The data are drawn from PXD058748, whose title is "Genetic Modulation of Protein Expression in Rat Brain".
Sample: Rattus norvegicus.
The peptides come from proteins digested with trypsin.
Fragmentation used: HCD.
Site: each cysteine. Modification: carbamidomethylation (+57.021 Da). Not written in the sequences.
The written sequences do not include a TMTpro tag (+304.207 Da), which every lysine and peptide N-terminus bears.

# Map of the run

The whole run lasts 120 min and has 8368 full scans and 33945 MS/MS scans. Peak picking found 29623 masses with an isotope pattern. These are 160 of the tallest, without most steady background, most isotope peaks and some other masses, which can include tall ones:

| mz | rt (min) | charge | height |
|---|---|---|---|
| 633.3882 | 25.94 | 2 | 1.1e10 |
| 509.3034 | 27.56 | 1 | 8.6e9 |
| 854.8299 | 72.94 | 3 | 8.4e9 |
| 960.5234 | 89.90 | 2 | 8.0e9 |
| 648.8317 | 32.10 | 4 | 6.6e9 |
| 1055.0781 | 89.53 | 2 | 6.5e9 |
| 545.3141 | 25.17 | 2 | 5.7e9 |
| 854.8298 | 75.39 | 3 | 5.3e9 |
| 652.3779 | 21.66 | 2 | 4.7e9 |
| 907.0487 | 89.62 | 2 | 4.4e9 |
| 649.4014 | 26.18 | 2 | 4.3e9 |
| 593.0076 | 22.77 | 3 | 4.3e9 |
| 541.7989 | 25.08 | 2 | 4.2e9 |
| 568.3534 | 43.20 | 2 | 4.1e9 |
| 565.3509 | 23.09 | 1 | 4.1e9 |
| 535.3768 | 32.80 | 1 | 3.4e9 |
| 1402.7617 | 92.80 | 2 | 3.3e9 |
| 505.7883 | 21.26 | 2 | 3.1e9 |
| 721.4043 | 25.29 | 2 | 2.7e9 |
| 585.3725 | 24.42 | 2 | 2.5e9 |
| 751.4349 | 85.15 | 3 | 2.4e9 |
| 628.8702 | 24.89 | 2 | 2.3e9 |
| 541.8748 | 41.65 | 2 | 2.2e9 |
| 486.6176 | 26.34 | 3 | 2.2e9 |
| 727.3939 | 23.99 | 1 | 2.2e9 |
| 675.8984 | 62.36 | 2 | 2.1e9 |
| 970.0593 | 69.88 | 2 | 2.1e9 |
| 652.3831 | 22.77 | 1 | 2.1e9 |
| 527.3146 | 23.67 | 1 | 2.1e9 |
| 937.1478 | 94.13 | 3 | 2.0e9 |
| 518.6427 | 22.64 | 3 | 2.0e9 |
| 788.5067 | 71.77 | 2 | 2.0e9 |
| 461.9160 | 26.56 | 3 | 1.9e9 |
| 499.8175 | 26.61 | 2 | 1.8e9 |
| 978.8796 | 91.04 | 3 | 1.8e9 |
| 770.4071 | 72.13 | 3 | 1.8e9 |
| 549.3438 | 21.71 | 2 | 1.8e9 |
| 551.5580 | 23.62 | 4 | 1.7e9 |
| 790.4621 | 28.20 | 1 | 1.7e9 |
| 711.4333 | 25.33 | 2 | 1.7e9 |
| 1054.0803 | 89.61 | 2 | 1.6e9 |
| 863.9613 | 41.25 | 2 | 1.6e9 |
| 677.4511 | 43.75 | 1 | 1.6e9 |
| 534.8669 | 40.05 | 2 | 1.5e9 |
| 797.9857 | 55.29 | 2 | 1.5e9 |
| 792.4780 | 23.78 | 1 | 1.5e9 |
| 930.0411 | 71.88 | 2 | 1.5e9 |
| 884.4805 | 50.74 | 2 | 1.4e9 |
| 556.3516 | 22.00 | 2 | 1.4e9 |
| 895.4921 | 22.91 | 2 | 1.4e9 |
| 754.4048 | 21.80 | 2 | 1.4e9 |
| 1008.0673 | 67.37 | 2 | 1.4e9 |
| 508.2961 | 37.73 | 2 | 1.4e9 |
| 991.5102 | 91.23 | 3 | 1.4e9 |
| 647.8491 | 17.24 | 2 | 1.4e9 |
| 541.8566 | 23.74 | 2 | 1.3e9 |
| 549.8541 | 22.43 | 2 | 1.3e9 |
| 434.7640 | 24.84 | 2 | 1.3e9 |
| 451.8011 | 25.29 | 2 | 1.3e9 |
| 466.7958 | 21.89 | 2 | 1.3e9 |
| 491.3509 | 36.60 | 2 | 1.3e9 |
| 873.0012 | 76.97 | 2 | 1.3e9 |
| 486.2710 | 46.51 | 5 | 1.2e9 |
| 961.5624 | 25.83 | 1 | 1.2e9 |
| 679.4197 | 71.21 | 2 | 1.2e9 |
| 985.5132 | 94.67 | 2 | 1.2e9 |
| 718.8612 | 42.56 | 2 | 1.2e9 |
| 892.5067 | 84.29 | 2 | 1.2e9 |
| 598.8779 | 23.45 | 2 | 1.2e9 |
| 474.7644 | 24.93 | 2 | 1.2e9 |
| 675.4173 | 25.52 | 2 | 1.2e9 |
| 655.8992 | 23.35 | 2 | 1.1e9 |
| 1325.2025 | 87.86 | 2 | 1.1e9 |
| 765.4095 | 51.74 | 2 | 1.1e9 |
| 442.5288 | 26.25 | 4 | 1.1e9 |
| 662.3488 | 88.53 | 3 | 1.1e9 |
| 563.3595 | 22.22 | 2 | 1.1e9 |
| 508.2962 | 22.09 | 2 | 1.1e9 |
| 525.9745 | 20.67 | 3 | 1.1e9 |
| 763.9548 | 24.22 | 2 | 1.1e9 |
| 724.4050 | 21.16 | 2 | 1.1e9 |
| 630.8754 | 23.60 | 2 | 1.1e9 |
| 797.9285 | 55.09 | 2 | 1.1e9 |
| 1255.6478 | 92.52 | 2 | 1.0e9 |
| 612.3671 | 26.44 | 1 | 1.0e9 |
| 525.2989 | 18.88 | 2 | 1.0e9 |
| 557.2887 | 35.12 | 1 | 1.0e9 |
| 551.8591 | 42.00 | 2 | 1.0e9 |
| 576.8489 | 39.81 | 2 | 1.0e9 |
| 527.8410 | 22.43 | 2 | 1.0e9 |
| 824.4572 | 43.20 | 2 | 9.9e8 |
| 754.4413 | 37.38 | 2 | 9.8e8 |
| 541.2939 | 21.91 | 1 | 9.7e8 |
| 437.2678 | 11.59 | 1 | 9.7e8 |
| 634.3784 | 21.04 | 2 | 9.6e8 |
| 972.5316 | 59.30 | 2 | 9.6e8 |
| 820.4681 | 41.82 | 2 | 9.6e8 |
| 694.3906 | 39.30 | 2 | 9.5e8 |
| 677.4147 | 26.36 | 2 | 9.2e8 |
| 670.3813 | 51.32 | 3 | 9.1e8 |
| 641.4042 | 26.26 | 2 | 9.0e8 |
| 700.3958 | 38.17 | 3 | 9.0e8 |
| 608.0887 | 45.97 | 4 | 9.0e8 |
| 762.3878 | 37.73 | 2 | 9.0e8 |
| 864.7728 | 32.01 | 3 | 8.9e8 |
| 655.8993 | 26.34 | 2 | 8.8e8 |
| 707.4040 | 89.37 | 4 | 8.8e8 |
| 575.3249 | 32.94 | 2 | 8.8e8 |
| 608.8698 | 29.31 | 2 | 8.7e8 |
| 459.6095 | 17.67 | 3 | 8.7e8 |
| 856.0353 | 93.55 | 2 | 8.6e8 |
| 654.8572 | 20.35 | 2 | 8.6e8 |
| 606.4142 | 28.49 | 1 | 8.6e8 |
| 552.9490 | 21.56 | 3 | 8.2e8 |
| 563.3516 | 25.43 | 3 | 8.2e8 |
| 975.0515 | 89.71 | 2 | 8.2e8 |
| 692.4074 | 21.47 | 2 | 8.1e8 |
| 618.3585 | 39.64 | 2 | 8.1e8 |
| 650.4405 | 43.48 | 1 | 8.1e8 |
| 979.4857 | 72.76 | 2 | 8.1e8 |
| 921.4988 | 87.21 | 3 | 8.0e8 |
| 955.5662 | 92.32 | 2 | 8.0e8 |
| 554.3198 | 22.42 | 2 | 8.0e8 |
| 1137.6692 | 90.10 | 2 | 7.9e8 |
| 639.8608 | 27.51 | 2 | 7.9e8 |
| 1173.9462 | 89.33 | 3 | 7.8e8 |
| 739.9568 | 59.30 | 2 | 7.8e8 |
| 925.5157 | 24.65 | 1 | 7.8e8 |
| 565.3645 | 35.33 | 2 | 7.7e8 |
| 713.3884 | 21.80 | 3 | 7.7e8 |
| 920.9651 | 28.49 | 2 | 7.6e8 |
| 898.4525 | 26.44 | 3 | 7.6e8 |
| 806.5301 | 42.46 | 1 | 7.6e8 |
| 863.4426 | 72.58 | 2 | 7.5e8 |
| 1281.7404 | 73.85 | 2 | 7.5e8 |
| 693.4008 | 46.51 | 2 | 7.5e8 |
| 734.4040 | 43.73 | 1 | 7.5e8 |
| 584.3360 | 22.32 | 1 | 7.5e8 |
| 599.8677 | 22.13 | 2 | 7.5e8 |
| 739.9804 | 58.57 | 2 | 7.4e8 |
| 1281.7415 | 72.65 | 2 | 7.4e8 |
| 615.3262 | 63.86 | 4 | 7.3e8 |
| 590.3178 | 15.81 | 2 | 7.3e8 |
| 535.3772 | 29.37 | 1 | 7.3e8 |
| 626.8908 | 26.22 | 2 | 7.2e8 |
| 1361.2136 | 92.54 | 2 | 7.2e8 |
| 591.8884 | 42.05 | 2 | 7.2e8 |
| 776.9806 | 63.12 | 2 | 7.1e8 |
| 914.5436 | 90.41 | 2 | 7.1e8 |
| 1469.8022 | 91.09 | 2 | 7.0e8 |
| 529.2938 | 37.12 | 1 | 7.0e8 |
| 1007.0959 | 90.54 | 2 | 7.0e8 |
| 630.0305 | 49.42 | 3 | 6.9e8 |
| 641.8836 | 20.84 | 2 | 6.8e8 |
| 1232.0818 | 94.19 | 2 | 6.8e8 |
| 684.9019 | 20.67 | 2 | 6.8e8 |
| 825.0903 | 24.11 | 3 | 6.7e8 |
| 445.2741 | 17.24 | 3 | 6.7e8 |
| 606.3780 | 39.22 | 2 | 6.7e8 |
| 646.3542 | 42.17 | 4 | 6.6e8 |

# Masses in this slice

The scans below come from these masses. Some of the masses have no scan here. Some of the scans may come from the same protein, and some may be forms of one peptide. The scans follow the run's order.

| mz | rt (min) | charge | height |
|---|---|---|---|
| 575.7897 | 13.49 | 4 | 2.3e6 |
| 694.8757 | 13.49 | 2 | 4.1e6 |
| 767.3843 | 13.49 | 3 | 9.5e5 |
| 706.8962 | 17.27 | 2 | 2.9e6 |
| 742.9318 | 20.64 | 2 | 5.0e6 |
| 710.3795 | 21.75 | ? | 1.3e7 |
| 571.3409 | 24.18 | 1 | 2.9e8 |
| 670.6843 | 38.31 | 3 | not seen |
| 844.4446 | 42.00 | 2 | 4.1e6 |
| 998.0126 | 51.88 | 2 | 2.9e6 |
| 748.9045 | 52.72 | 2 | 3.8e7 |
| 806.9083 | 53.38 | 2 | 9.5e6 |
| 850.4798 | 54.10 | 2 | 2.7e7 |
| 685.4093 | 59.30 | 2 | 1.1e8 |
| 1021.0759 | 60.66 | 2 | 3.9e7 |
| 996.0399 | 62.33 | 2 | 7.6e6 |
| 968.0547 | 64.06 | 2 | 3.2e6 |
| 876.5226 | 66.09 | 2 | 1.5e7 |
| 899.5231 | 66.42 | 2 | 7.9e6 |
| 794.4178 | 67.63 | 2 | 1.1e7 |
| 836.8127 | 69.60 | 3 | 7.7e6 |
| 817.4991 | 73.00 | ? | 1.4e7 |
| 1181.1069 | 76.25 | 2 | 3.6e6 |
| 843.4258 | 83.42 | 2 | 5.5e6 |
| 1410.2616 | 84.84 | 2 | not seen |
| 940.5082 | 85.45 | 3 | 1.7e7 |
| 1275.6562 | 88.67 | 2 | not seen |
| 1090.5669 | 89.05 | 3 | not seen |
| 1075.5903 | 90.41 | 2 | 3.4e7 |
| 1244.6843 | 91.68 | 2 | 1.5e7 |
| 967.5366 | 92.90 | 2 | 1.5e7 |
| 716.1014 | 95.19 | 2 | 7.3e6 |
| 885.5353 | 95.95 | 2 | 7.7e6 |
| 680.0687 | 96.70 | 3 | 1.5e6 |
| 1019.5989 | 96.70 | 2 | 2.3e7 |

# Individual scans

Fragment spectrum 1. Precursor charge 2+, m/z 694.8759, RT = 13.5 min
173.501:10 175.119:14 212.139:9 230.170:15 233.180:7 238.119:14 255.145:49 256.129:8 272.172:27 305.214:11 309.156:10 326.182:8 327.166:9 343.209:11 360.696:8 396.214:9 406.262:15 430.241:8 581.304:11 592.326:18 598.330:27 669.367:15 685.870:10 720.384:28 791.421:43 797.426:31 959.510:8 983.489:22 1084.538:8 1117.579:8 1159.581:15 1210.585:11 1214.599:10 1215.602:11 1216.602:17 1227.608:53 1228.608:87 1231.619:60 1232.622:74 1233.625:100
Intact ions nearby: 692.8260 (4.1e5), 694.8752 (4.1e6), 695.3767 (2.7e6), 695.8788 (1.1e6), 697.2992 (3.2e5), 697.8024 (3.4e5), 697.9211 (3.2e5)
Peak labels: 175.119 y1 | 238.119 PAS-H2O internal | 255.145 y2-NH3 | 256.129 PAS internal | 272.172 y2 | 305.214 whole tag | 326.182 y3-NH3 | 327.166 APAS internal | 343.209 y3 | 406.262 b1 | 430.241 y4 | 581.304 y6-NH3 | 592.326 b3 | 598.330 y6 | 669.367 y7 | 685.870 p-H2O++ | 720.384 b4 | 791.421 b5 | 797.426 y8 | 959.510 b7 | 983.489 y10 | 1117.579 b9
Possible identities:
- TGEQAPASAPR (0.99)
Source protein: Receptor-type tyrosine-protein phosphatase S (Ptprs, Q64605)

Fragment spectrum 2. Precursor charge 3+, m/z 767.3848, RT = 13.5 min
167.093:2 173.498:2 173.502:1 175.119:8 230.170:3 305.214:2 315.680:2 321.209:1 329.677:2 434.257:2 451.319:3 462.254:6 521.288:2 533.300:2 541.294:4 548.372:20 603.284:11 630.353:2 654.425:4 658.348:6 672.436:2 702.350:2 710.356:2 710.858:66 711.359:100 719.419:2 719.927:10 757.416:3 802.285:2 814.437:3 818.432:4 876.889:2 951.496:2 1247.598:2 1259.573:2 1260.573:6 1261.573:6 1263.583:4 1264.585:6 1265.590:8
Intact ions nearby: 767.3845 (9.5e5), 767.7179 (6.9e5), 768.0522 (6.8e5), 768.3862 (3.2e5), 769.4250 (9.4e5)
Peak labels: 305.214 whole tag | 329.677 b3++ | 434.257 b1 | 451.319 y1 | 521.288 b2 | 548.372 y2 | 630.353 a3 | 658.348 b3 | 757.416 b4 | 814.437 b5 | 876.889 b14++ | 951.496 b6
Possible identities:
- ESHVGHPDSSENGDPK (0.90)
Source protein: Ankyrin 3 (Ank3, A0ABK0M8U1)

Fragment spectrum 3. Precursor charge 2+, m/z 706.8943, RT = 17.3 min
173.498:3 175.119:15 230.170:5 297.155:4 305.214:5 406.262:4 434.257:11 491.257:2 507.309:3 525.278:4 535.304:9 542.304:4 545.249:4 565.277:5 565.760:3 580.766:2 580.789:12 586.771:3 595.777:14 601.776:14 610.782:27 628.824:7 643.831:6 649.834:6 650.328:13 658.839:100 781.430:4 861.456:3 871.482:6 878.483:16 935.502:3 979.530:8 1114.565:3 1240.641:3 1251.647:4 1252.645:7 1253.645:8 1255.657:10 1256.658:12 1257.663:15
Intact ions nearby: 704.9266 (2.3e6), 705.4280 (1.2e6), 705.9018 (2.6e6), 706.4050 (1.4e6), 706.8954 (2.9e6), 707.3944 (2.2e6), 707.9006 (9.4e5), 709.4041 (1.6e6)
Peak labels: 175.119 y1 | 297.155 PAQ internal | 305.214 whole tag | 406.262 a1 | 434.257 b1 | 507.309 a2 | 525.278 y5-NH3 | 535.304 b2 | 542.304 y5 | 781.430 y8 | 861.456 y9-NH3 | 871.482 b6 | 878.483 y9 | 979.530 y10
Possible identities:
- ETPPAAPAQAR (0.99)
Source protein: Potassium/sodium hyperpolarization-activated cyclic nucleotide-gated channel 3 (Hcn3, Q9JKA8)

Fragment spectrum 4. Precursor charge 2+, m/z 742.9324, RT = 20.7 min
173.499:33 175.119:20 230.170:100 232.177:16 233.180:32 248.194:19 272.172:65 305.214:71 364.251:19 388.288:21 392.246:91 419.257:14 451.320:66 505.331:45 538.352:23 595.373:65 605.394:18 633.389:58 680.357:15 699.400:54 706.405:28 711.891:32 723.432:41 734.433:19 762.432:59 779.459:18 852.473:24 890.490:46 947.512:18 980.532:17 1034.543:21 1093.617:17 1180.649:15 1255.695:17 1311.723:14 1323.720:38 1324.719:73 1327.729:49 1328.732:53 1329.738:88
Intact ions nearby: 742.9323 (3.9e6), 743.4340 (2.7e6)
Peak labels: 305.214 whole tag | 364.251 a1 | 392.246 b1 | 451.320 y1 | 505.331 b2 | 538.352 y2 | 595.373 y3 | 605.394 a3 | 633.389 b3 | 706.405 y4-NH3 | 723.432 y4 | 734.433 a4 | 762.432 b4 | 852.473 y5 | 890.490 b5 | 947.512 b6 | 980.532 y6 | 1034.543 b7 | 1093.617 y7
Possible identities:
- SLQEQGSK (0.99)
Source protein: Hook microtubule-tethering protein 1 (Hook1, A0ABK0LH30)

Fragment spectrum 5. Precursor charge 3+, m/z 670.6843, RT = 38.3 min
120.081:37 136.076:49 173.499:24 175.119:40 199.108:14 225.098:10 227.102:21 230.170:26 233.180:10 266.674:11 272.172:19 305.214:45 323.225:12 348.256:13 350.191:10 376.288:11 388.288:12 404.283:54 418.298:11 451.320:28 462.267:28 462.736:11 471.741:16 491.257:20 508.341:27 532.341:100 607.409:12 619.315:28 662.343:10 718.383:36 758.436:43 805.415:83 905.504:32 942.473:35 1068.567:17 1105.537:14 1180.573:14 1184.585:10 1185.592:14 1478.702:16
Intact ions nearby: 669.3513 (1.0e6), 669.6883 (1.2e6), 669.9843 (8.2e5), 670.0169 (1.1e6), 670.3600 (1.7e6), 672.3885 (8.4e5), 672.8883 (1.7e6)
Peak labels: 120.081 F immonium | 136.076 Y immonium | 175.119 y1 | 199.108 PE-CO internal | 225.098 HS internal | 227.102 PE internal | 305.214 whole tag | 376.288 a1 | 404.283 b1 | 462.736 y9-H2O++ | 471.741 y9++ | 491.257 y5 | 532.341 b2 | 619.315 y6 | 718.383 y7 | 758.436 b4 | 805.415 y8 | 905.504 b5 | 942.473 y9 | 1068.567 b6 | 1105.537 y10 | 1478.702 y13
Possible identities:
- VQPEFYHSVQGASTR (0.99)
Source protein: Dystonin (Dst, A0A8I5ZQD4)

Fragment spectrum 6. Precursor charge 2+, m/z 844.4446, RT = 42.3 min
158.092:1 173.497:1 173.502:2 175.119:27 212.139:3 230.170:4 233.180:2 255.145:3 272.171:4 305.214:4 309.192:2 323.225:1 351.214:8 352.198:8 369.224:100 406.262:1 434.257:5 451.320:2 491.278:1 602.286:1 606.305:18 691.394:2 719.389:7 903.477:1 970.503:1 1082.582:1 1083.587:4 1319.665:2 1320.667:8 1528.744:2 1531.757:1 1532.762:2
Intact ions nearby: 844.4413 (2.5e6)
Peak labels: 158.092 y1-NH3 | 175.119 y1 | 255.145 y2-NH3 | 272.171 y2 | 305.214 whole tag | 351.214 y3-H2O | 352.198 y3-NH3 | 369.224 y3 | 406.262 a1 | 434.257 b1 | 491.278 b2 | 606.305 b3 | 691.394 a4 | 719.389 b4 | 903.477 b6 | 1082.582 y10 | 1319.665 b10
Possible identities:
- EGDLPSSTLDPPR (0.99)
Source protein: Ankyrin 3 (Ank3, A0ABK0M8U1)

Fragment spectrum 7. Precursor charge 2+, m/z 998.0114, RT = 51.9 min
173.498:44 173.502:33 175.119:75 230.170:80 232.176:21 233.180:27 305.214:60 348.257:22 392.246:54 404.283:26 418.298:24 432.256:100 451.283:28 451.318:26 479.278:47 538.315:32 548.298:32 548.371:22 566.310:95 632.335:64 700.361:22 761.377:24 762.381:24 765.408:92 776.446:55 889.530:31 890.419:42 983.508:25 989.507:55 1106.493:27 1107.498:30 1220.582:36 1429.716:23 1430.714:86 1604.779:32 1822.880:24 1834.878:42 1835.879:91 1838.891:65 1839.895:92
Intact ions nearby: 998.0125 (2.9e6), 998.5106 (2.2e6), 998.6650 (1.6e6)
Peak labels: 175.119 y1 | 305.214 whole tag | 392.246 b1 | 432.256 y4 | 451.283 a2 | 479.278 b2 | 538.315 a3 | 548.298 b3-H2O | 566.310 b3 | 632.335 y6 | 761.377 y7 | 776.446 b5 | 889.530 b6 | 890.419 y8 | 989.507 p-NH3++ | 1106.493 y10 | 1107.498 y10 isotope | 1429.716 y13
Possible identities:
- SSSPILSEEEAEGSLR (0.99)
Source protein: Phosphatase and actin regulator 4 (Phactr4, A0A8I6AQY6)

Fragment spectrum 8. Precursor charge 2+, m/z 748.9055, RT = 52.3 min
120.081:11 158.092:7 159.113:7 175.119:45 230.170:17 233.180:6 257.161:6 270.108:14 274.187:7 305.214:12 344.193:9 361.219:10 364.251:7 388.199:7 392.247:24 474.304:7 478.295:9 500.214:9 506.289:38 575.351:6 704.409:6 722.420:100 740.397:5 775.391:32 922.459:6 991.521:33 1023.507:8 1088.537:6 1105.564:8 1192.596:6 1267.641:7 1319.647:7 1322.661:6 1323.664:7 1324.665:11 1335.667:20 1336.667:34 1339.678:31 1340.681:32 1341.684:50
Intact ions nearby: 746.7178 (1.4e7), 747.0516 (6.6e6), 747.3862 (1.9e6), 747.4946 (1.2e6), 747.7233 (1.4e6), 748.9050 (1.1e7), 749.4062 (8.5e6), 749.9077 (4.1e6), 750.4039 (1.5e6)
Peak labels: 120.081 F immonium | 158.092 y1-NH3 | 175.119 y1 | 257.161 y2-NH3 | 270.108 PGD internal | 274.187 y2 | 305.214 whole tag | 344.193 y3-NH3 | 361.219 y3 | 364.251 a1 | 392.247 b1 | 474.304 y4 | 478.295 a2 | 506.289 b2 | 575.351 y5 | 704.409 y6-H2O | 722.420 y6 | 740.397 p-NH3++ | 775.391 b5 | 922.459 b6 | 991.521 y9 | 1023.507 b7 | 1088.537 y10-NH3 | 1105.564 y10
Possible identities:
- SNPGDFTLSVR (0.99)
Source protein: Tyrosine-protein phosphatase non-receptor type 11 (Ptpn11, P41499)

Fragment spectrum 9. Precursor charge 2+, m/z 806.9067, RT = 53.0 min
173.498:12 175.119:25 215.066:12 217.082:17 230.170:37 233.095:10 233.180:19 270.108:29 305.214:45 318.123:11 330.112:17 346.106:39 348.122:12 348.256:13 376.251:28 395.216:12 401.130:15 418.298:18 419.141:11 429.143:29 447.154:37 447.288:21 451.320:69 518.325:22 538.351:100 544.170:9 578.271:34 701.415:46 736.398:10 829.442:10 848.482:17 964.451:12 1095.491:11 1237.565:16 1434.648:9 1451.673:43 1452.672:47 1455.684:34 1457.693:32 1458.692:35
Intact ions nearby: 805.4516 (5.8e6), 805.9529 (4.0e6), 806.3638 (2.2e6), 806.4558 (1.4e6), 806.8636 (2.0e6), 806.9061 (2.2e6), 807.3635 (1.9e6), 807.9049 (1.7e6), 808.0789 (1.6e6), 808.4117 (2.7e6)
Peak labels: 175.119 y1 | 305.214 whole tag | 318.123 y2-NH3 | 348.256 a1 | 376.251 b1 | 447.288 b2 | 518.325 b3 | 578.271 y5 | 736.398 b5 | 964.451 y9 | 1095.491 y10 | 1237.565 y12
Possible identities:
- AAAMSAVEAATCR (0.99)
Source protein: Pyrroline-5-carboxylate reductase 3 (Pycr3, A0A8I5Y6S6)

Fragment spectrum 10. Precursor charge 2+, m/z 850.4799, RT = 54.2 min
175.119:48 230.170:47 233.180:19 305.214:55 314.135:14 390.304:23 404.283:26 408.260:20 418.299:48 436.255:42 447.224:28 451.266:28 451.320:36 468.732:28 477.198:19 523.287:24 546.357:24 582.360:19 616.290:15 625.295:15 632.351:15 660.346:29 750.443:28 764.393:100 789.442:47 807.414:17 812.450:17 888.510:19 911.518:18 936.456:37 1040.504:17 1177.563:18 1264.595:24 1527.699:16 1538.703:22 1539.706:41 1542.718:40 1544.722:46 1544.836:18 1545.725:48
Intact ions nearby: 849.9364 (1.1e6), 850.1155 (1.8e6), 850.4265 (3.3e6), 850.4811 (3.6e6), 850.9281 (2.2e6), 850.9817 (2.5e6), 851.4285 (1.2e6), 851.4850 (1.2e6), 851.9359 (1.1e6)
Peak labels: 305.214 whole tag | 390.304 a1 | 418.299 b1 | 451.320 y1 | 546.357 b2 | 582.360 y2 | 789.442 b4 | 812.450 y4 | 888.510 b5 | 911.518 y5
Possible identities:
- LQQDVTEMK (0.99)
Source protein: Kinesin family member 21A (Predicted), isoform CRA_b (Kif21a_predicted, A6K7Q4)

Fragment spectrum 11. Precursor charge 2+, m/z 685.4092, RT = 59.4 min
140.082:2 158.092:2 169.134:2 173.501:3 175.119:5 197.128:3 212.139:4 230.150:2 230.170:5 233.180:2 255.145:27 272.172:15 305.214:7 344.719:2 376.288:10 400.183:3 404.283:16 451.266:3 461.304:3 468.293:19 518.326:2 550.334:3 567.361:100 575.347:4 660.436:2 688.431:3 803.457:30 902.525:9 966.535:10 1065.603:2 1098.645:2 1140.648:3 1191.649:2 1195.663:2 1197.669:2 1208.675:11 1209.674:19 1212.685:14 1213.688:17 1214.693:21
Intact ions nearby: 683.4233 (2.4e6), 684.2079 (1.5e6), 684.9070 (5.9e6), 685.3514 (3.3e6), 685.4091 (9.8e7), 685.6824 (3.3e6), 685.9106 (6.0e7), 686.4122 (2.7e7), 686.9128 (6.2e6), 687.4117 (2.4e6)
Peak labels: 158.092 y1-NH3 | 169.134 VP-CO internal | 175.119 y1 | 197.128 VP internal | 255.145 y2-NH3 | 272.172 y2 | 305.214 whole tag | 376.288 a1 | 404.283 b1 | 451.266 y4-NH3 | 461.304 b2 | 468.293 y4 | 518.326 b3 | 550.334 y5-NH3 | 567.361 y5 | 575.347 b4 | 660.436 a5 | 688.431 b5 | 803.457 b6 | 902.525 b7 | 966.535 y10 | 1098.645 b9
Possible identities:
- VGGGIDVPVPR (0.99)
Source protein: Far upstream element-binding protein 2 (Khsrp, Q99PF5)

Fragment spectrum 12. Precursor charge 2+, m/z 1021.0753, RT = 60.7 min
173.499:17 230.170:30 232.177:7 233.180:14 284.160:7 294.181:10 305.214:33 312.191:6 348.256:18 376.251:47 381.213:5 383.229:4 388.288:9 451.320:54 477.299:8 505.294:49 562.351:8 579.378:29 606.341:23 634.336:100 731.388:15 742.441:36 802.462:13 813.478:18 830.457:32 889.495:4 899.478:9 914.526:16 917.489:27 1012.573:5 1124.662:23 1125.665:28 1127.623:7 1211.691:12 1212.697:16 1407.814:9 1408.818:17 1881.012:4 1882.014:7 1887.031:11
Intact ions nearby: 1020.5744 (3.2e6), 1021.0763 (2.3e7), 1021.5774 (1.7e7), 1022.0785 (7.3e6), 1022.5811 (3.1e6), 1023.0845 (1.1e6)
Peak labels: 284.160 PVS internal | 294.181 PLT-H2O internal | 305.214 whole tag | 312.191 PLT internal | 348.256 a1 | 376.251 b1 | 381.213 PVSP internal | 383.229 PLTA internal | 451.320 y1 | 477.299 a2 | 505.294 b2 | 562.351 y2-NH3 | 579.378 y2 | 634.336 b3 | 731.388 b4 | 742.441 y3 | 802.462 a5 | 813.478 y4 | 830.457 b5 | 889.495 a6 | 899.478 b6-H2O | 914.526 y5 | 917.489 b6 | 1124.662 y7 | 1125.665 y7 isotope | 1127.623 b8 | 1211.691 y8 | 1212.697 y8 isotope | 1407.814 y10
Possible identities:
- AEEPVSPLTAYQK (0.99)
Source protein: Ankyrin 3 (Ank3, A0ABK0M8U1)

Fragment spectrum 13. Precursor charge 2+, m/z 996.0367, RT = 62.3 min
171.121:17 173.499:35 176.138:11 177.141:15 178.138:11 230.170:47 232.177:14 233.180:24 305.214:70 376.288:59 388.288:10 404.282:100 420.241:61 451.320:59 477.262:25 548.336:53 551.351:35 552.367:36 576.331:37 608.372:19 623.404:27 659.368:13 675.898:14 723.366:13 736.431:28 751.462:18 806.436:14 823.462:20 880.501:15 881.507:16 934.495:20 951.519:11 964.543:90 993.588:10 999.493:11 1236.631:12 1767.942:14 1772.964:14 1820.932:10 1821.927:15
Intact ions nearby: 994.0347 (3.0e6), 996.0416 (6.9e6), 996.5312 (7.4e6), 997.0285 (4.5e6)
Peak labels: 305.214 whole tag | 420.241 b1 | 451.320 y1 | 477.262 b2 | 548.336 a3 | 552.367 y2 | 576.331 b3 | 623.404 y3 | 659.368 b4-CH4SO | 723.366 b4 | 751.462 y4 | 806.436 b5-CH4SO | 880.501 y5 | 881.507 y5 isotope | 934.495 b6-CH4SO | 993.588 y6
Possible identities:
- DGVM[Oxidation]FQIEQATK (0.99)
Source protein: Mammalian ependymin-related protein 1 (Epdr1, Q5XII0)

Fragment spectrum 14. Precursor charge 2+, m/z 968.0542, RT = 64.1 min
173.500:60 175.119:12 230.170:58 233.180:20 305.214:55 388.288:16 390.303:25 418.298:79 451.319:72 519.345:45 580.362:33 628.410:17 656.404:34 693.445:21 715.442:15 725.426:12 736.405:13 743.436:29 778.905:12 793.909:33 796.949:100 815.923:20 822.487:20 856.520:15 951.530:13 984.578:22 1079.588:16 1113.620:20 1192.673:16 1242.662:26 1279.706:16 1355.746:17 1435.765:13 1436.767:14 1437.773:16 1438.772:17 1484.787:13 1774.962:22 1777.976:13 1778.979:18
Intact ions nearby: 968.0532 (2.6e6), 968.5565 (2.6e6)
Peak labels: 305.214 whole tag | 390.303 a1 | 418.298 b1 | 451.319 y1 | 519.345 b2 | 580.362 y2 | 628.410 a3 | 656.404 b3 | 693.445 y3 | 715.442 a4 | 725.426 b4-H2O | 743.436 b4 | 822.487 y4 | 856.520 b5 | 951.530 y5 | 984.578 b6 | 1079.588 y6 | 1113.620 b7 | 1192.673 y7 | 1242.662 b8 | 1279.706 y8 | 1355.746 b9 | 1484.787 b10
Possible identities:
- LTHSLQEELEK (0.99)
Source protein: Dystonin (Dst, A0A8I5ZQD4)

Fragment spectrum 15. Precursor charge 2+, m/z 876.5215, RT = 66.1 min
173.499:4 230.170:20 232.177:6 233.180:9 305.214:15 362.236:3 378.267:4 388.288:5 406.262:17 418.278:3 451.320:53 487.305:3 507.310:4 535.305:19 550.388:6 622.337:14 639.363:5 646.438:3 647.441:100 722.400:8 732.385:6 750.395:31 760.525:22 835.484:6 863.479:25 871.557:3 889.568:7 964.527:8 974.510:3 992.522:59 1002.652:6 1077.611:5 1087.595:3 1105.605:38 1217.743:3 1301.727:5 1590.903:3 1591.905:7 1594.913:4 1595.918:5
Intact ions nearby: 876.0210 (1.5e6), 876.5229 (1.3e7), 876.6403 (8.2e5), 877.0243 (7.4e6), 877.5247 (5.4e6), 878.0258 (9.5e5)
Peak labels: 305.214 whole tag | 378.267 a1 | 406.262 b1 | 451.320 y1 | 507.310 a2 | 535.305 b2 | 550.388 y2 | 622.337 b3 | 647.441 y3 | 722.400 a4 | 732.385 b4-H2O | 750.395 b4 | 760.525 y4 | 835.484 a5 | 863.479 b5 | 871.557 y5-H2O | 889.568 y5 | 964.527 a6 | 974.510 b6-H2O | 992.522 b6 | 1002.652 y6 | 1077.611 a7 | 1087.595 b7-H2O | 1105.605 b7 | 1217.743 y8 | 1301.727 b9
Possible identities:
- TESQLELPVK (0.99)
Source protein: Integrin subunit alpha D (Itgam, A0A0G2K4L8)

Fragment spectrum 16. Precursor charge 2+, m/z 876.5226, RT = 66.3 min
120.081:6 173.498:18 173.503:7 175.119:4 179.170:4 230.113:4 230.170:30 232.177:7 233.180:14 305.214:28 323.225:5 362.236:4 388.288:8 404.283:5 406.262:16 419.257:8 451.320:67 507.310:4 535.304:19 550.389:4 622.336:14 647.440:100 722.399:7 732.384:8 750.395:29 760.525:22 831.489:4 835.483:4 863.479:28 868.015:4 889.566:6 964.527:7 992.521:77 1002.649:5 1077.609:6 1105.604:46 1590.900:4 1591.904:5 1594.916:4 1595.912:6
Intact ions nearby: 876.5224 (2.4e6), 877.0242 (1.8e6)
Same precursor as scan 15 and at about the same time. Recurring here: scan 15's b6, b7, y1, y2, y3, y4, y5 and y6.
Peak labels: 305.214 whole tag | 406.262 b1 | 451.320 y1 | 507.310 a2 | 535.304 b2 | 550.389 y2 | 622.336 b3 | 647.440 y3 | 722.399 a4 | 732.384 b4-H2O | 750.395 b4 | 760.525 y4 | 835.483 a5 | 863.479 b5 | 868.015 p-NH3++ | 889.566 y5 | 964.527 a6 | 992.521 b6 | 1002.649 y6 | 1077.609 a7 | 1105.604 b7
Possible identities:
- TESQLELPVK (0.99)
Source protein: Integrin subunit alpha D (Itgam, A0A0G2K4L8)

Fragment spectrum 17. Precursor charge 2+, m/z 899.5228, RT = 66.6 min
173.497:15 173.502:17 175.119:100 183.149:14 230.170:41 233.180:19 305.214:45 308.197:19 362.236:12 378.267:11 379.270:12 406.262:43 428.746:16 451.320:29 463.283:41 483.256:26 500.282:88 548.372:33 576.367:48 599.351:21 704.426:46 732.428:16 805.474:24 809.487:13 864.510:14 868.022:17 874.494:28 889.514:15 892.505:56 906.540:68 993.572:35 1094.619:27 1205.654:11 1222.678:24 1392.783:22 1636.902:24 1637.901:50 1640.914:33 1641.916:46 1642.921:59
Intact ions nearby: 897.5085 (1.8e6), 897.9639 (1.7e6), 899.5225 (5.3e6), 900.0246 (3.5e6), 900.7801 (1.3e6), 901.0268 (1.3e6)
Peak labels: 175.119 y1 | 305.214 whole tag | 308.197 PPI internal | 378.267 a1 | 406.262 b1 | 463.283 b2 | 483.256 y4-NH3 | 500.282 y4 | 548.372 a3 | 576.367 b3 | 599.351 y5 | 704.426 b4 | 805.474 b5 | 809.487 y7 | 864.510 a6 | 874.494 b6-H2O | 889.514 y8-NH3 | 892.505 b6 | 906.540 y8 | 993.572 y9 | 1094.619 y10 | 1205.654 y11-NH3 | 1222.678 y11 | 1392.783 y13
Possible identities:
- TGIQTSPPIVPLDR (0.99)
Source protein: Peroxisomal membrane protein PEX16 (Pex16, A0A0G2JWT6)

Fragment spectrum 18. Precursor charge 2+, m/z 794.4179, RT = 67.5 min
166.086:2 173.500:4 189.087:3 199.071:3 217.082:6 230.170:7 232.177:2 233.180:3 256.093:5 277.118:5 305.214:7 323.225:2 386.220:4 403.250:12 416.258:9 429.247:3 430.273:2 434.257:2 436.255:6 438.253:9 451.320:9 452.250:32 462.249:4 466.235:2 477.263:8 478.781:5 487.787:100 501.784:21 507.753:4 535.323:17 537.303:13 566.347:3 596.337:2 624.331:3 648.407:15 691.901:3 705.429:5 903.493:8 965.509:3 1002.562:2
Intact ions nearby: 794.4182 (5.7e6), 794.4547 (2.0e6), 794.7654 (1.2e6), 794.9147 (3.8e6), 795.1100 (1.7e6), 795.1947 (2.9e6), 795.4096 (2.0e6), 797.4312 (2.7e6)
Peak labels: 305.214 whole tag | 451.320 y1 | 477.263 b2 | 566.347 y2 | 596.337 a3 | 624.331 b3
Possible identities:
- GDFPWDDK (0.90)
Source protein: AFG3 like matrix AAA peptidase subunit 2 (Afg3l2, F1LN92)

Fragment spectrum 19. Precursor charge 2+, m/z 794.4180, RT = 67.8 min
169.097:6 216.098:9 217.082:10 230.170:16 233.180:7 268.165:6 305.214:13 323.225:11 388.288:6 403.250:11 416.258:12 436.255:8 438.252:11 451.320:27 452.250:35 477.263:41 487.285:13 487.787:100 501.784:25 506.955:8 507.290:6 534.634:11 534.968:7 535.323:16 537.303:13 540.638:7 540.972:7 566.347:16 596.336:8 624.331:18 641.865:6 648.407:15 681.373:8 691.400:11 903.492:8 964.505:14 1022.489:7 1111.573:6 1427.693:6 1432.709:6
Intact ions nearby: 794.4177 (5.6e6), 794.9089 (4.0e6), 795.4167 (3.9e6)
Same precursor as scan 18 and at about the same time. Shared peaks include that scan's b2, b3, y1 and y2.
Peak labels: 305.214 whole tag | 451.320 y1 | 477.263 b2 | 566.347 y2 | 596.336 a3 | 624.331 b3 | 681.373 y3 | 964.505 y5 | 1022.489 b6 | 1111.573 y6
Possible identities:
- GDFPWDDK (0.99)
Source protein: AFG3 like matrix AAA peptidase subunit 2 (Afg3l2, F1LN92)

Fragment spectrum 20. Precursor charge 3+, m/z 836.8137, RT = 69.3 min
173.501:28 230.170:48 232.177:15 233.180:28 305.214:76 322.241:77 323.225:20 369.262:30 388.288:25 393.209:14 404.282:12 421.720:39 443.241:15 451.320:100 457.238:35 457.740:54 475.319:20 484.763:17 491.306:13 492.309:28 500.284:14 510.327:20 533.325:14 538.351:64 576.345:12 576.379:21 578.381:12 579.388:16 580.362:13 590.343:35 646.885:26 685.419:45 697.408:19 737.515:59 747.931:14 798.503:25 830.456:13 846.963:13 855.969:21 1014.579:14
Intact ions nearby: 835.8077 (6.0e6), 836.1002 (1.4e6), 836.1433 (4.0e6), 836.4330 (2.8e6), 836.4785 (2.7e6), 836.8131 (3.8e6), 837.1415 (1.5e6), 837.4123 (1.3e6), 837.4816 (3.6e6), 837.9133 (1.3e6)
Peak labels: 305.214 whole tag | 369.262 b1++ | 451.320 y1 | 510.327 b4++ | 538.351 y2 | 590.343 b5++ | 646.885 b6++ | 685.419 y3 | 697.408 b7++ | 737.515 b1 | 747.931 b8++ | 798.503 y4 | 846.963 b10-H2O++ | 855.969 b10++ | 1014.579 y6
Possible identities:
- KPGQCITTSELFSK (0.99)
Source protein: P2X purinoceptor 7 (P2rx7, Q64663)

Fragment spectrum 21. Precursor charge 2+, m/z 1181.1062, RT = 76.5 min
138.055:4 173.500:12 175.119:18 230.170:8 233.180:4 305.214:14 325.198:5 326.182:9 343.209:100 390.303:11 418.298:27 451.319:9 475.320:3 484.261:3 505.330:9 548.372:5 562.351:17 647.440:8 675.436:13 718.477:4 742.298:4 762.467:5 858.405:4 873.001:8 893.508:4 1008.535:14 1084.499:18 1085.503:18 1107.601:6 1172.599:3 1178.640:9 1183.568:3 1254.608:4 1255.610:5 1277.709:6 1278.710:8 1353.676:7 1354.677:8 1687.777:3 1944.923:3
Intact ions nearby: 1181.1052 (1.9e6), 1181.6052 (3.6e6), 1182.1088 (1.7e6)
Peak labels: 175.119 y1 | 305.214 whole tag | 325.198 y3-H2O | 326.182 y3-NH3 | 343.209 y3 | 390.303 a1 | 418.298 b1 | 505.330 b2 | 562.351 b3 | 647.440 a4 | 675.436 b4 | 762.467 b5 | 858.405 y8 | 893.508 b6 | 1008.535 b7 | 1084.499 y10 | 1085.503 y10 isotope | 1107.601 b8 | 1172.599 p-NH3++ | 1178.640 b9 | 1183.568 y11 | 1254.608 y12 | 1255.610 y12 isotope | 1277.709 b10 | 1278.710 b10 isotope | 1353.676 y13 | 1354.677 y13 isotope
Possible identities:
- LSGISMDVAVPENTGQDPAR (0.99)
Source protein: Heparan sulfate proteoglycan 2 (Hspg2, F1LTJ5)

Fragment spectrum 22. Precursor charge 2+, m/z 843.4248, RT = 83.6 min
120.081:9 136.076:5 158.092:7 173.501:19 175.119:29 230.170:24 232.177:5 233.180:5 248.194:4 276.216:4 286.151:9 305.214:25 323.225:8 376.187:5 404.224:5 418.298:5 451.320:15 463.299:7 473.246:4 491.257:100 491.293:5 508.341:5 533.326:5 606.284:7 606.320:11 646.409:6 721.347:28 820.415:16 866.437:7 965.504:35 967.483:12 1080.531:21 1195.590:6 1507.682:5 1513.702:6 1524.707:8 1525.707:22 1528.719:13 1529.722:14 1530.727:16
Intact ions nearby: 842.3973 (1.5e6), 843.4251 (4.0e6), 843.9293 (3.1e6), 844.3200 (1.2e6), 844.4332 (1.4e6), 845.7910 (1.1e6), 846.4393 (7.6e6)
Peak labels: 120.081 F immonium | 158.092 y1-NH3 | 175.119 y1 | 286.151 y2-NH3 | 305.214 whole tag | 376.187 FLD internal | 404.224 y3 | 463.299 a1 | 473.246 y4-H2O | 491.257 y4 | 491.293 b1 | 606.284 y5 | 606.320 b2 | 721.347 b3 | 820.415 b4 | 866.437 y7 | 965.504 y8 | 967.483 b5 | 1080.531 y9 | 1195.590 b7
Possible identities:
- WDDVFLDSTQR (0.99)
Source protein: RNA polymerase II-associated protein 3 (Rpap3, Q68FQ7)

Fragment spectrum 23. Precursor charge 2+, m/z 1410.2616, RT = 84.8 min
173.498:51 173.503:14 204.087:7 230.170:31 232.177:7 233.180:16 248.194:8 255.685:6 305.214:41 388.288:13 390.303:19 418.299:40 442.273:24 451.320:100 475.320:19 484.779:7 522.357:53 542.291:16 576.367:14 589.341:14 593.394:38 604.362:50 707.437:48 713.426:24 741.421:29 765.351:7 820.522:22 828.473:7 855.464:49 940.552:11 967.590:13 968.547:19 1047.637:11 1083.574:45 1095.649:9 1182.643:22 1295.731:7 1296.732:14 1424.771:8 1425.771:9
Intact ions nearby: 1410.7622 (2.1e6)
Peak labels: 305.214 whole tag | 390.303 a1 | 418.299 b1 | 451.320 y1 | 475.320 b2 | 522.357 y2 | 576.367 a3 | 593.394 y3 | 604.362 b3 | 707.437 y4 | 713.426 a4 | 741.421 b4 | 820.522 y5 | 855.464 b5 | 940.552 a6 | 967.590 y6 | 968.547 b6 | 1083.574 b7 | 1095.649 y7 | 1182.643 b8 | 1295.731 b9 | 1424.771 b10 | 1425.771 b10 isotope
Possible identities:
- LGEHNIDVLEGNEQFINAAK (0.99)
Source protein: Trypsin (P00761, Sus scrofa), a common contaminant

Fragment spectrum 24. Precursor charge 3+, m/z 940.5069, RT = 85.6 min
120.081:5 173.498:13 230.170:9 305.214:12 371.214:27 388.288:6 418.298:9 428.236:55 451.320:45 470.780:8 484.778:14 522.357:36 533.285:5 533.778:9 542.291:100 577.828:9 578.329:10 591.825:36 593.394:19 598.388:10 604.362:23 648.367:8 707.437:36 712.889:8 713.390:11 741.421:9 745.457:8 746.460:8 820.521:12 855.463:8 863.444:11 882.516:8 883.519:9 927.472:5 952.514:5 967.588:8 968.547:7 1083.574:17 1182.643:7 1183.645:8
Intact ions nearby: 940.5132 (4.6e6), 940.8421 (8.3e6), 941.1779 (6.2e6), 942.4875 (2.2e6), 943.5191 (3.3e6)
The same neutral mass as scan 23, at another charge. Recurring here: scan 23's b7, b8, y1, y2, y3, y4, y5 and y6.
Peak labels: 120.081 F immonium | 305.214 whole tag | 371.214 b4++ | 418.298 b1 | 428.236 b5++ | 451.320 y1 | 484.778 b6++ | 522.357 y2 | 533.285 b7-H2O++ | 533.778 b7-NH3++ | 542.291 b7++ | 591.825 b8++ | 593.394 y3 | 604.362 b3 | 648.367 b9++ | 707.437 y4 | 712.889 b10++ | 713.390 b10++ isotope | 741.421 b4 | 820.521 y5 | 855.463 b5 | 967.588 y6 | 968.547 b6 | 1083.574 b7 | 1182.643 b8 | 1183.645 b8 isotope
Possible identities:
- LGEHNIDVLEGNEQFINAAK (0.99)
Source protein: Trypsin (P00761, Sus scrofa), a common contaminant

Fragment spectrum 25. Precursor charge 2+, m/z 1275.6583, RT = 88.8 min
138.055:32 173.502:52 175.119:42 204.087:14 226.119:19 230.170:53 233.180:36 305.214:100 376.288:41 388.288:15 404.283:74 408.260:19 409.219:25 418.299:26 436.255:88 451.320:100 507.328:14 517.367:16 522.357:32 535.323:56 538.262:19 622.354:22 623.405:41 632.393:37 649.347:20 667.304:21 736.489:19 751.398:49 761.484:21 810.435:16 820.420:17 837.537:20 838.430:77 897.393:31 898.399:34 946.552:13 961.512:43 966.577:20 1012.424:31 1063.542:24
Peak labels: 226.119 PQ internal | 305.214 whole tag | 408.260 a1 | 436.255 b1 | 451.320 y1 | 507.328 a2 | 522.357 y2 | 535.323 b2 | 622.354 b3 | 623.405 y3 | 736.489 y4 | 751.398 b4 | 810.435 a5 | 820.420 b5-H2O | 837.537 y5 | 838.430 b5 | 966.577 y6 | 1063.542 b7
Possible identities:
- MVSESPQMNEFETLTAK (0.99)
Source protein: Kinesin family member 21A (Predicted), isoform CRA_b (Kif21a_predicted, A6K7Q4)

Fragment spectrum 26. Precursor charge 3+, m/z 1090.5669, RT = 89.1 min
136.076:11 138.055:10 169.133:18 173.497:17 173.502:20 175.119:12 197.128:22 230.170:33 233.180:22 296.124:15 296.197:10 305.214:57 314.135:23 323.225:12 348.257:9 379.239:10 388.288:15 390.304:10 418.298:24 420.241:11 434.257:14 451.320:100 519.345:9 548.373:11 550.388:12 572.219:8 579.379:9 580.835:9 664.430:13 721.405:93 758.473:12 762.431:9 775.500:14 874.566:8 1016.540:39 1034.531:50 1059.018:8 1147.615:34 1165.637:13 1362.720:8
Peak labels: 169.133 PV-CO internal | 197.128 PV internal | 296.124 DPT-H2O internal | 296.197 PVV internal | 305.214 whole tag | 314.135 DPT internal | 390.304 a1 | 418.298 b1 | 451.320 y1 | 519.345 b2 | 579.379 y2 | 721.405 b4 | 775.500 y4-CH4SO | 874.566 y5-CH4SO | 1034.531 b7 | 1147.615 b8
Possible identities:
- LTSDPTDIPVVCLESDNGNVM[Oxidation]IQK (0.90)
Source protein: Ragulator complex protein LAMTOR5 (Lamtor5, D3ZF11)

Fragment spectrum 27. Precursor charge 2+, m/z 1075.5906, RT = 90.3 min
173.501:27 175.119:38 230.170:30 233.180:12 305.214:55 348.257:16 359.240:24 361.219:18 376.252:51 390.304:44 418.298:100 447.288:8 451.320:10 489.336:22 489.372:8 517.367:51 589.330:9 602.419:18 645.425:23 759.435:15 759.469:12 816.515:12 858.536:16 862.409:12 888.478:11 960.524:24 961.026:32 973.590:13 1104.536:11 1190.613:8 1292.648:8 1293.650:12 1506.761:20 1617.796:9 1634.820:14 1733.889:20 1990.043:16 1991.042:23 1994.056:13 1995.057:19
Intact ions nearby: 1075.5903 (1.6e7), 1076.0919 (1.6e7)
Peak labels: 175.119 y1 | 305.214 whole tag | 359.240 y3 | 390.304 a1 | 418.298 b1 | 489.372 a2 | 517.367 b2 | 589.330 y5 | 645.425 b3 | 759.435 y7 | 759.469 b5 | 858.536 b6 | 888.478 y8 | 1292.648 y11 | 1293.650 y11 isotope
Possible identities:
- LVQGGVFQEEAVTEALR (0.99)
Source protein: 5-oxoprolinase (Oplah, P97608)

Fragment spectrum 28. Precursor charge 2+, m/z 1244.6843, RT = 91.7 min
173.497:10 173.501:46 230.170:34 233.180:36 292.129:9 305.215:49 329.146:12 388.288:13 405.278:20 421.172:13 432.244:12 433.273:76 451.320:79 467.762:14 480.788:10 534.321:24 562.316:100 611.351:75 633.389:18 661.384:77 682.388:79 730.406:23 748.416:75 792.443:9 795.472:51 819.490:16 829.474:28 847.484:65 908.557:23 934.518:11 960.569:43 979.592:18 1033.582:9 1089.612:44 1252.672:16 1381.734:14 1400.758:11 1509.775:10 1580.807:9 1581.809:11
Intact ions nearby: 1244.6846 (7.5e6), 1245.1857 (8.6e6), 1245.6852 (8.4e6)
Peak labels: 292.129 YQ internal | 305.215 whole tag | 329.146 QEA internal | 405.278 a1 | 421.172 EYQ internal | 433.273 b1 | 451.320 y1 | 534.321 a2 | 562.316 b2 | 611.351 y2 | 633.389 a3 | 661.384 b3 | 682.388 y3 | 730.406 b4-H2O | 748.416 b4 | 795.472 y4 | 819.490 a5 | 829.474 b5-H2O | 847.484 b5 | 908.557 y5 | 960.569 b6 | 979.592 y6 | 1089.612 b7 | 1252.672 b8 | 1509.775 b10 | 1580.807 b11 | 1581.809 b11 isotope
Possible identities:
- QEVSVIEYQEAILACK (0.99)
Source protein: Junctional adhesion molecule B (Jam2, Q3MHC0)

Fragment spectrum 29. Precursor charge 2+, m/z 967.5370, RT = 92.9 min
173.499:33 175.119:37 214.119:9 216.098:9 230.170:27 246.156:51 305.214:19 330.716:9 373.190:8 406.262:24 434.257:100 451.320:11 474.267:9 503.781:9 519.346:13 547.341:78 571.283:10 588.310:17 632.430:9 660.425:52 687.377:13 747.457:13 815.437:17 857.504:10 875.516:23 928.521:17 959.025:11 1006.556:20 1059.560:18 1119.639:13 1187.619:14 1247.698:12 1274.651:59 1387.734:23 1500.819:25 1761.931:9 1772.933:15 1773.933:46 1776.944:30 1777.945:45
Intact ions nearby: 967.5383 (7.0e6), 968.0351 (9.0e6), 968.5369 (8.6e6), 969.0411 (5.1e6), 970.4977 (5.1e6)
Peak labels: 175.119 y1 | 214.119 VN internal | 216.098 SQ internal | 246.156 y2 | 305.214 whole tag | 373.190 QML internal | 406.262 a1 | 434.257 b1 | 474.267 y4 | 519.346 a2 | 547.341 b2 | 571.283 y5-NH3 | 588.310 y5 | 632.430 a3 | 660.425 b3 | 687.377 y6 | 747.457 b4 | 815.437 y7 | 857.504 b5-H2O | 875.516 b5 | 928.521 y8 | 959.025 p-NH3++ | 1006.556 b6 | 1059.560 y9 | 1119.639 b7 | 1187.619 y10 | 1247.698 b8 | 1274.651 y11 | 1387.734 y12 | 1500.819 y13
Possible identities:
- ELISQMLQVNVEAR (0.99)
Source protein: Serine/threonine-protein kinase DCLK2 (Dclk2, Q5MPA9)

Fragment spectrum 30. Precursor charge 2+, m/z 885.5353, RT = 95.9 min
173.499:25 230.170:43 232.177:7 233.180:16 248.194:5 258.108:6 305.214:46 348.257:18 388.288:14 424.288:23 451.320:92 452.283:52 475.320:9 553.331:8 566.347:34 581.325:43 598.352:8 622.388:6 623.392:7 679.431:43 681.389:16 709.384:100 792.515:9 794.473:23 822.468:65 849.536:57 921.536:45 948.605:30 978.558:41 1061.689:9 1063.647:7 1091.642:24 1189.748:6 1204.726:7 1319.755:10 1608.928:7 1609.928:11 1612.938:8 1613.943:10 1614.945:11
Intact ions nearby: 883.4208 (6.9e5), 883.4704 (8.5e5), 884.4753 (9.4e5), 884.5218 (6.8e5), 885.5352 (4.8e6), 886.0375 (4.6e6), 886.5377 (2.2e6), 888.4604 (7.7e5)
Peak labels: 258.108 EQ internal | 305.214 whole tag | 424.288 a1 | 451.320 y1 | 452.283 b1 | 553.331 a2 | 566.347 y2 | 581.325 b2 | 679.431 y3 | 681.389 a3 | 709.384 b3 | 792.515 y4 | 794.473 a4 | 822.468 b4 | 849.536 y5 | 921.536 b5 | 948.605 y6 | 978.558 b6 | 1061.689 y7 | 1063.647 a7 | 1091.642 b7 | 1189.748 y8 | 1204.726 b8 | 1319.755 b9
Possible identities:
- FEQIVGILDK (0.99)
Source protein: Ephrin type-A receptor 7 (Epha7, P54759)

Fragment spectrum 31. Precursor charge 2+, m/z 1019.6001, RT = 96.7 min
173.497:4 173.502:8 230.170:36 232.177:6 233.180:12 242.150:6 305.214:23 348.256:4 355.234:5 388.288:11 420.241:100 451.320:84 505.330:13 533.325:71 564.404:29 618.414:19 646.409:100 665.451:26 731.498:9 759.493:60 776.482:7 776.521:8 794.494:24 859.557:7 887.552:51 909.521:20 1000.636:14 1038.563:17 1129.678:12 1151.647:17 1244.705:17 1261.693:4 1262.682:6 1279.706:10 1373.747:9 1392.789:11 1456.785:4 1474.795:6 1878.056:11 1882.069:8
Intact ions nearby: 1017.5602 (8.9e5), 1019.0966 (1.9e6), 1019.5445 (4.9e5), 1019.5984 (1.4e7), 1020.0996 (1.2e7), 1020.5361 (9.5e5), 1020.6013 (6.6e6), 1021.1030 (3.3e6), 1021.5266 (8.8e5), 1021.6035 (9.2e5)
Peak labels: 242.150 LQ internal | 305.214 whole tag | 355.234 LLQ internal | 420.241 b1 | 451.320 y1 | 505.330 a2 | 533.325 b2 | 564.404 y2 | 618.414 a3 | 646.409 b3 | 665.451 y3 | 731.498 a4 | 759.493 b4 | 776.482 y4-H2O | 794.494 y4 | 859.557 a5 | 887.552 b5 | 909.521 y5 | 1000.636 b6 | 1038.563 y6 | 1129.678 b7 | 1151.647 y7 | 1244.705 b8 | 1261.693 y8-H2O | 1262.682 y8-NH3 | 1279.706 y8 | 1373.747 b9 | 1392.789 y9 | 1456.785 b10-H2O | 1474.795 b10
Possible identities:
- DLLLQLEDETLK (0.99)
Source protein: Amyloid beta precursor protein binding family B member 1 (Apbb1, P46933)

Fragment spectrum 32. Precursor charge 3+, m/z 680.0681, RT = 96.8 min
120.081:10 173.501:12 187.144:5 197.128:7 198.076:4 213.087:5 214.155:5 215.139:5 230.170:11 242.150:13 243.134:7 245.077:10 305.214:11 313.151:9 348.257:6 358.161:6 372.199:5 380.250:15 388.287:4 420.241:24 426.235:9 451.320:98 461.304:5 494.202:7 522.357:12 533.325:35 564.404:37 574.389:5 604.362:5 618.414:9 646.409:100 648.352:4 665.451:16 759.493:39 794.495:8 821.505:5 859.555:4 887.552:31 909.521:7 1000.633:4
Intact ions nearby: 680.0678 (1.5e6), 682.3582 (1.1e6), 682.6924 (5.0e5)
Same neutral mass as scan 31, at another charge and at about the same time. Recurring here: that scan's b4, b5, b6, y1, y2, y3, y4 and y5.
Peak labels: 187.144 TL-CO internal | 197.128 TL-H2O internal | 214.155 LQ-CO internal | 215.139 TL internal | 242.150 LQ internal | 243.134 LE internal | 245.077 ED internal | 305.214 whole tag | 358.161 LED internal | 420.241 b1 | 451.320 y1 | 533.325 b2 | 564.404 y2 | 618.414 a3 | 646.409 b3 | 665.451 y3 | 759.493 b4 | 794.495 y4 | 859.555 a5 | 887.552 b5 | 909.521 y5 | 1000.633 b6
Possible identities:
- DLLLQLEDETLK (0.99)
Source protein: Amyloid beta precursor protein binding family B member 1 (Apbb1, P46933)

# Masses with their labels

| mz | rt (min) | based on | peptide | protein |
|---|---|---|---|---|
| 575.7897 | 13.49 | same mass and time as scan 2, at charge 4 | ESHVGHPDSSENGDPK | Ank3 |
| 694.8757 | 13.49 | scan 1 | TGEQAPASAPR | Ptprs |
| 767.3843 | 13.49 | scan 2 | ESHVGHPDSSENGDPK | Ank3 |
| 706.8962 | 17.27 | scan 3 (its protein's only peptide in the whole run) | ETPPAAPAQAR | Hcn3 (rests on one peptide) |
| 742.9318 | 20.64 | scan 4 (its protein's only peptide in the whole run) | SLQEQGSK | Hook1 (rests on one peptide) |
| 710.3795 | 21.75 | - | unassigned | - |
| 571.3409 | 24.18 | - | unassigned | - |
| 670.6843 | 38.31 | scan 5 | VQPEFYHSVQGASTR | Dst |
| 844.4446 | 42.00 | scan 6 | EGDLPSSTLDPPR | Ank3 |
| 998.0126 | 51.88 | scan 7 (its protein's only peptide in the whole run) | SSSPILSEEEAEGSLR | Phactr4 (rests on one peptide) |
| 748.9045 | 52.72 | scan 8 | SNPGDFTLSVR | Ptpn11 |
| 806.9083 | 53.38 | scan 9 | AAAMSAVEAATCR | Pycr3 |
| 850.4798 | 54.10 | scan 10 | LQQDVTEMK | Kinesin family member 21A (Predicted), isoform CRA_b (A6K7Q4) |
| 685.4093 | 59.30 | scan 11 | VGGGIDVPVPR | Khsrp |
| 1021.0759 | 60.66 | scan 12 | AEEPVSPLTAYQK | Ank3 |
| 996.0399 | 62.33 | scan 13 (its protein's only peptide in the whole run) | DGVM[Oxidation]FQIEQATK | Epdr1 (rests on one peptide) |
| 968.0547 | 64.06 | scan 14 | LTHSLQEELEK | Dst |
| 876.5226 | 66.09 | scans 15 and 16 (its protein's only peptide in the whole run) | TESQLELPVK | Itgam (rests on one peptide) |
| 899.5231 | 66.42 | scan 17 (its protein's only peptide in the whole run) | TGIQTSPPIVPLDR | Pex16 (rests on one peptide) |
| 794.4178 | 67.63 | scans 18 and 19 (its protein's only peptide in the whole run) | GDFPWDDK | Afg3l2 (rests on one peptide) |
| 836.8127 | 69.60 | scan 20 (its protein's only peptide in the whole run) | KPGQCITTSELFSK | P2rx7 (rests on one peptide) |
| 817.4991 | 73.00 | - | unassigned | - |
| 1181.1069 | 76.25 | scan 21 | LSGISMDVAVPENTGQDPAR | Hspg2 |
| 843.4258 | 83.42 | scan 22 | WDDVFLDSTQR | Rpap3 |
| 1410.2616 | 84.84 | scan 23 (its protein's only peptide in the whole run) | LGEHNIDVLEGNEQFINAAK | Trypsin (P00761) of Sus scrofa, a contaminant (rests on one peptide) |
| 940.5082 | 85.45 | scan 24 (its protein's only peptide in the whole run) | LGEHNIDVLEGNEQFINAAK | Trypsin (P00761) of Sus scrofa, a contaminant (rests on one peptide) |
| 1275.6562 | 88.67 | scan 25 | MVSESPQMNEFETLTAK | Kinesin family member 21A (Predicted), isoform CRA_b (A6K7Q4) |
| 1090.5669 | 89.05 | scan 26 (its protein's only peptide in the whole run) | LTSDPTDIPVVCLESDNGNVM[Oxidation]IQK | Lamtor5 (rests on one peptide) |
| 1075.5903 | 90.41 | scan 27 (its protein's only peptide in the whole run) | LVQGGVFQEEAVTEALR | Oplah (rests on one peptide) |
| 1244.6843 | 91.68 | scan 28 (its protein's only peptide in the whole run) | QEVSVIEYQEAILACK | Jam2 (rests on one peptide) |
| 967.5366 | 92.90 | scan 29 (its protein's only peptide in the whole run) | ELISQMLQVNVEAR | Dclk2 (rests on one peptide) |
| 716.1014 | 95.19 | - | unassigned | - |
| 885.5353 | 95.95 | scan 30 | FEQIVGILDK | Epha7 |
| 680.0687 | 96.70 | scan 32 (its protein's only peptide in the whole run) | DLLLQLEDETLK | Apbb1 (rests on one peptide) |
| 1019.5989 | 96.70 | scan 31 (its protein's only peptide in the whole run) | DLLLQLEDETLK | Apbb1 (rests on one peptide) |

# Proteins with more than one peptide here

- Scans 2, 6 and 12: 3 peptides of Ankyrin 3 (Ank3, A0ABK0M8U1). These scans cover residues 2831-2846, 2889-2901 and 4209-4221 of its 4292 residues.
- Scans 5 and 14: 2 peptides of Dystonin (Dst, A0A8I5ZQD4). These scans cover residues 123-137 and 4005-4015 of its 7701 residues.
- Scans 10 and 25: 2 peptides of Kinesin family member 21A (Predicted), isoform CRA_b (Kif21a_predicted, A6K7Q4). These scans cover residues 253-269 and 748-756 of its 1229 residues.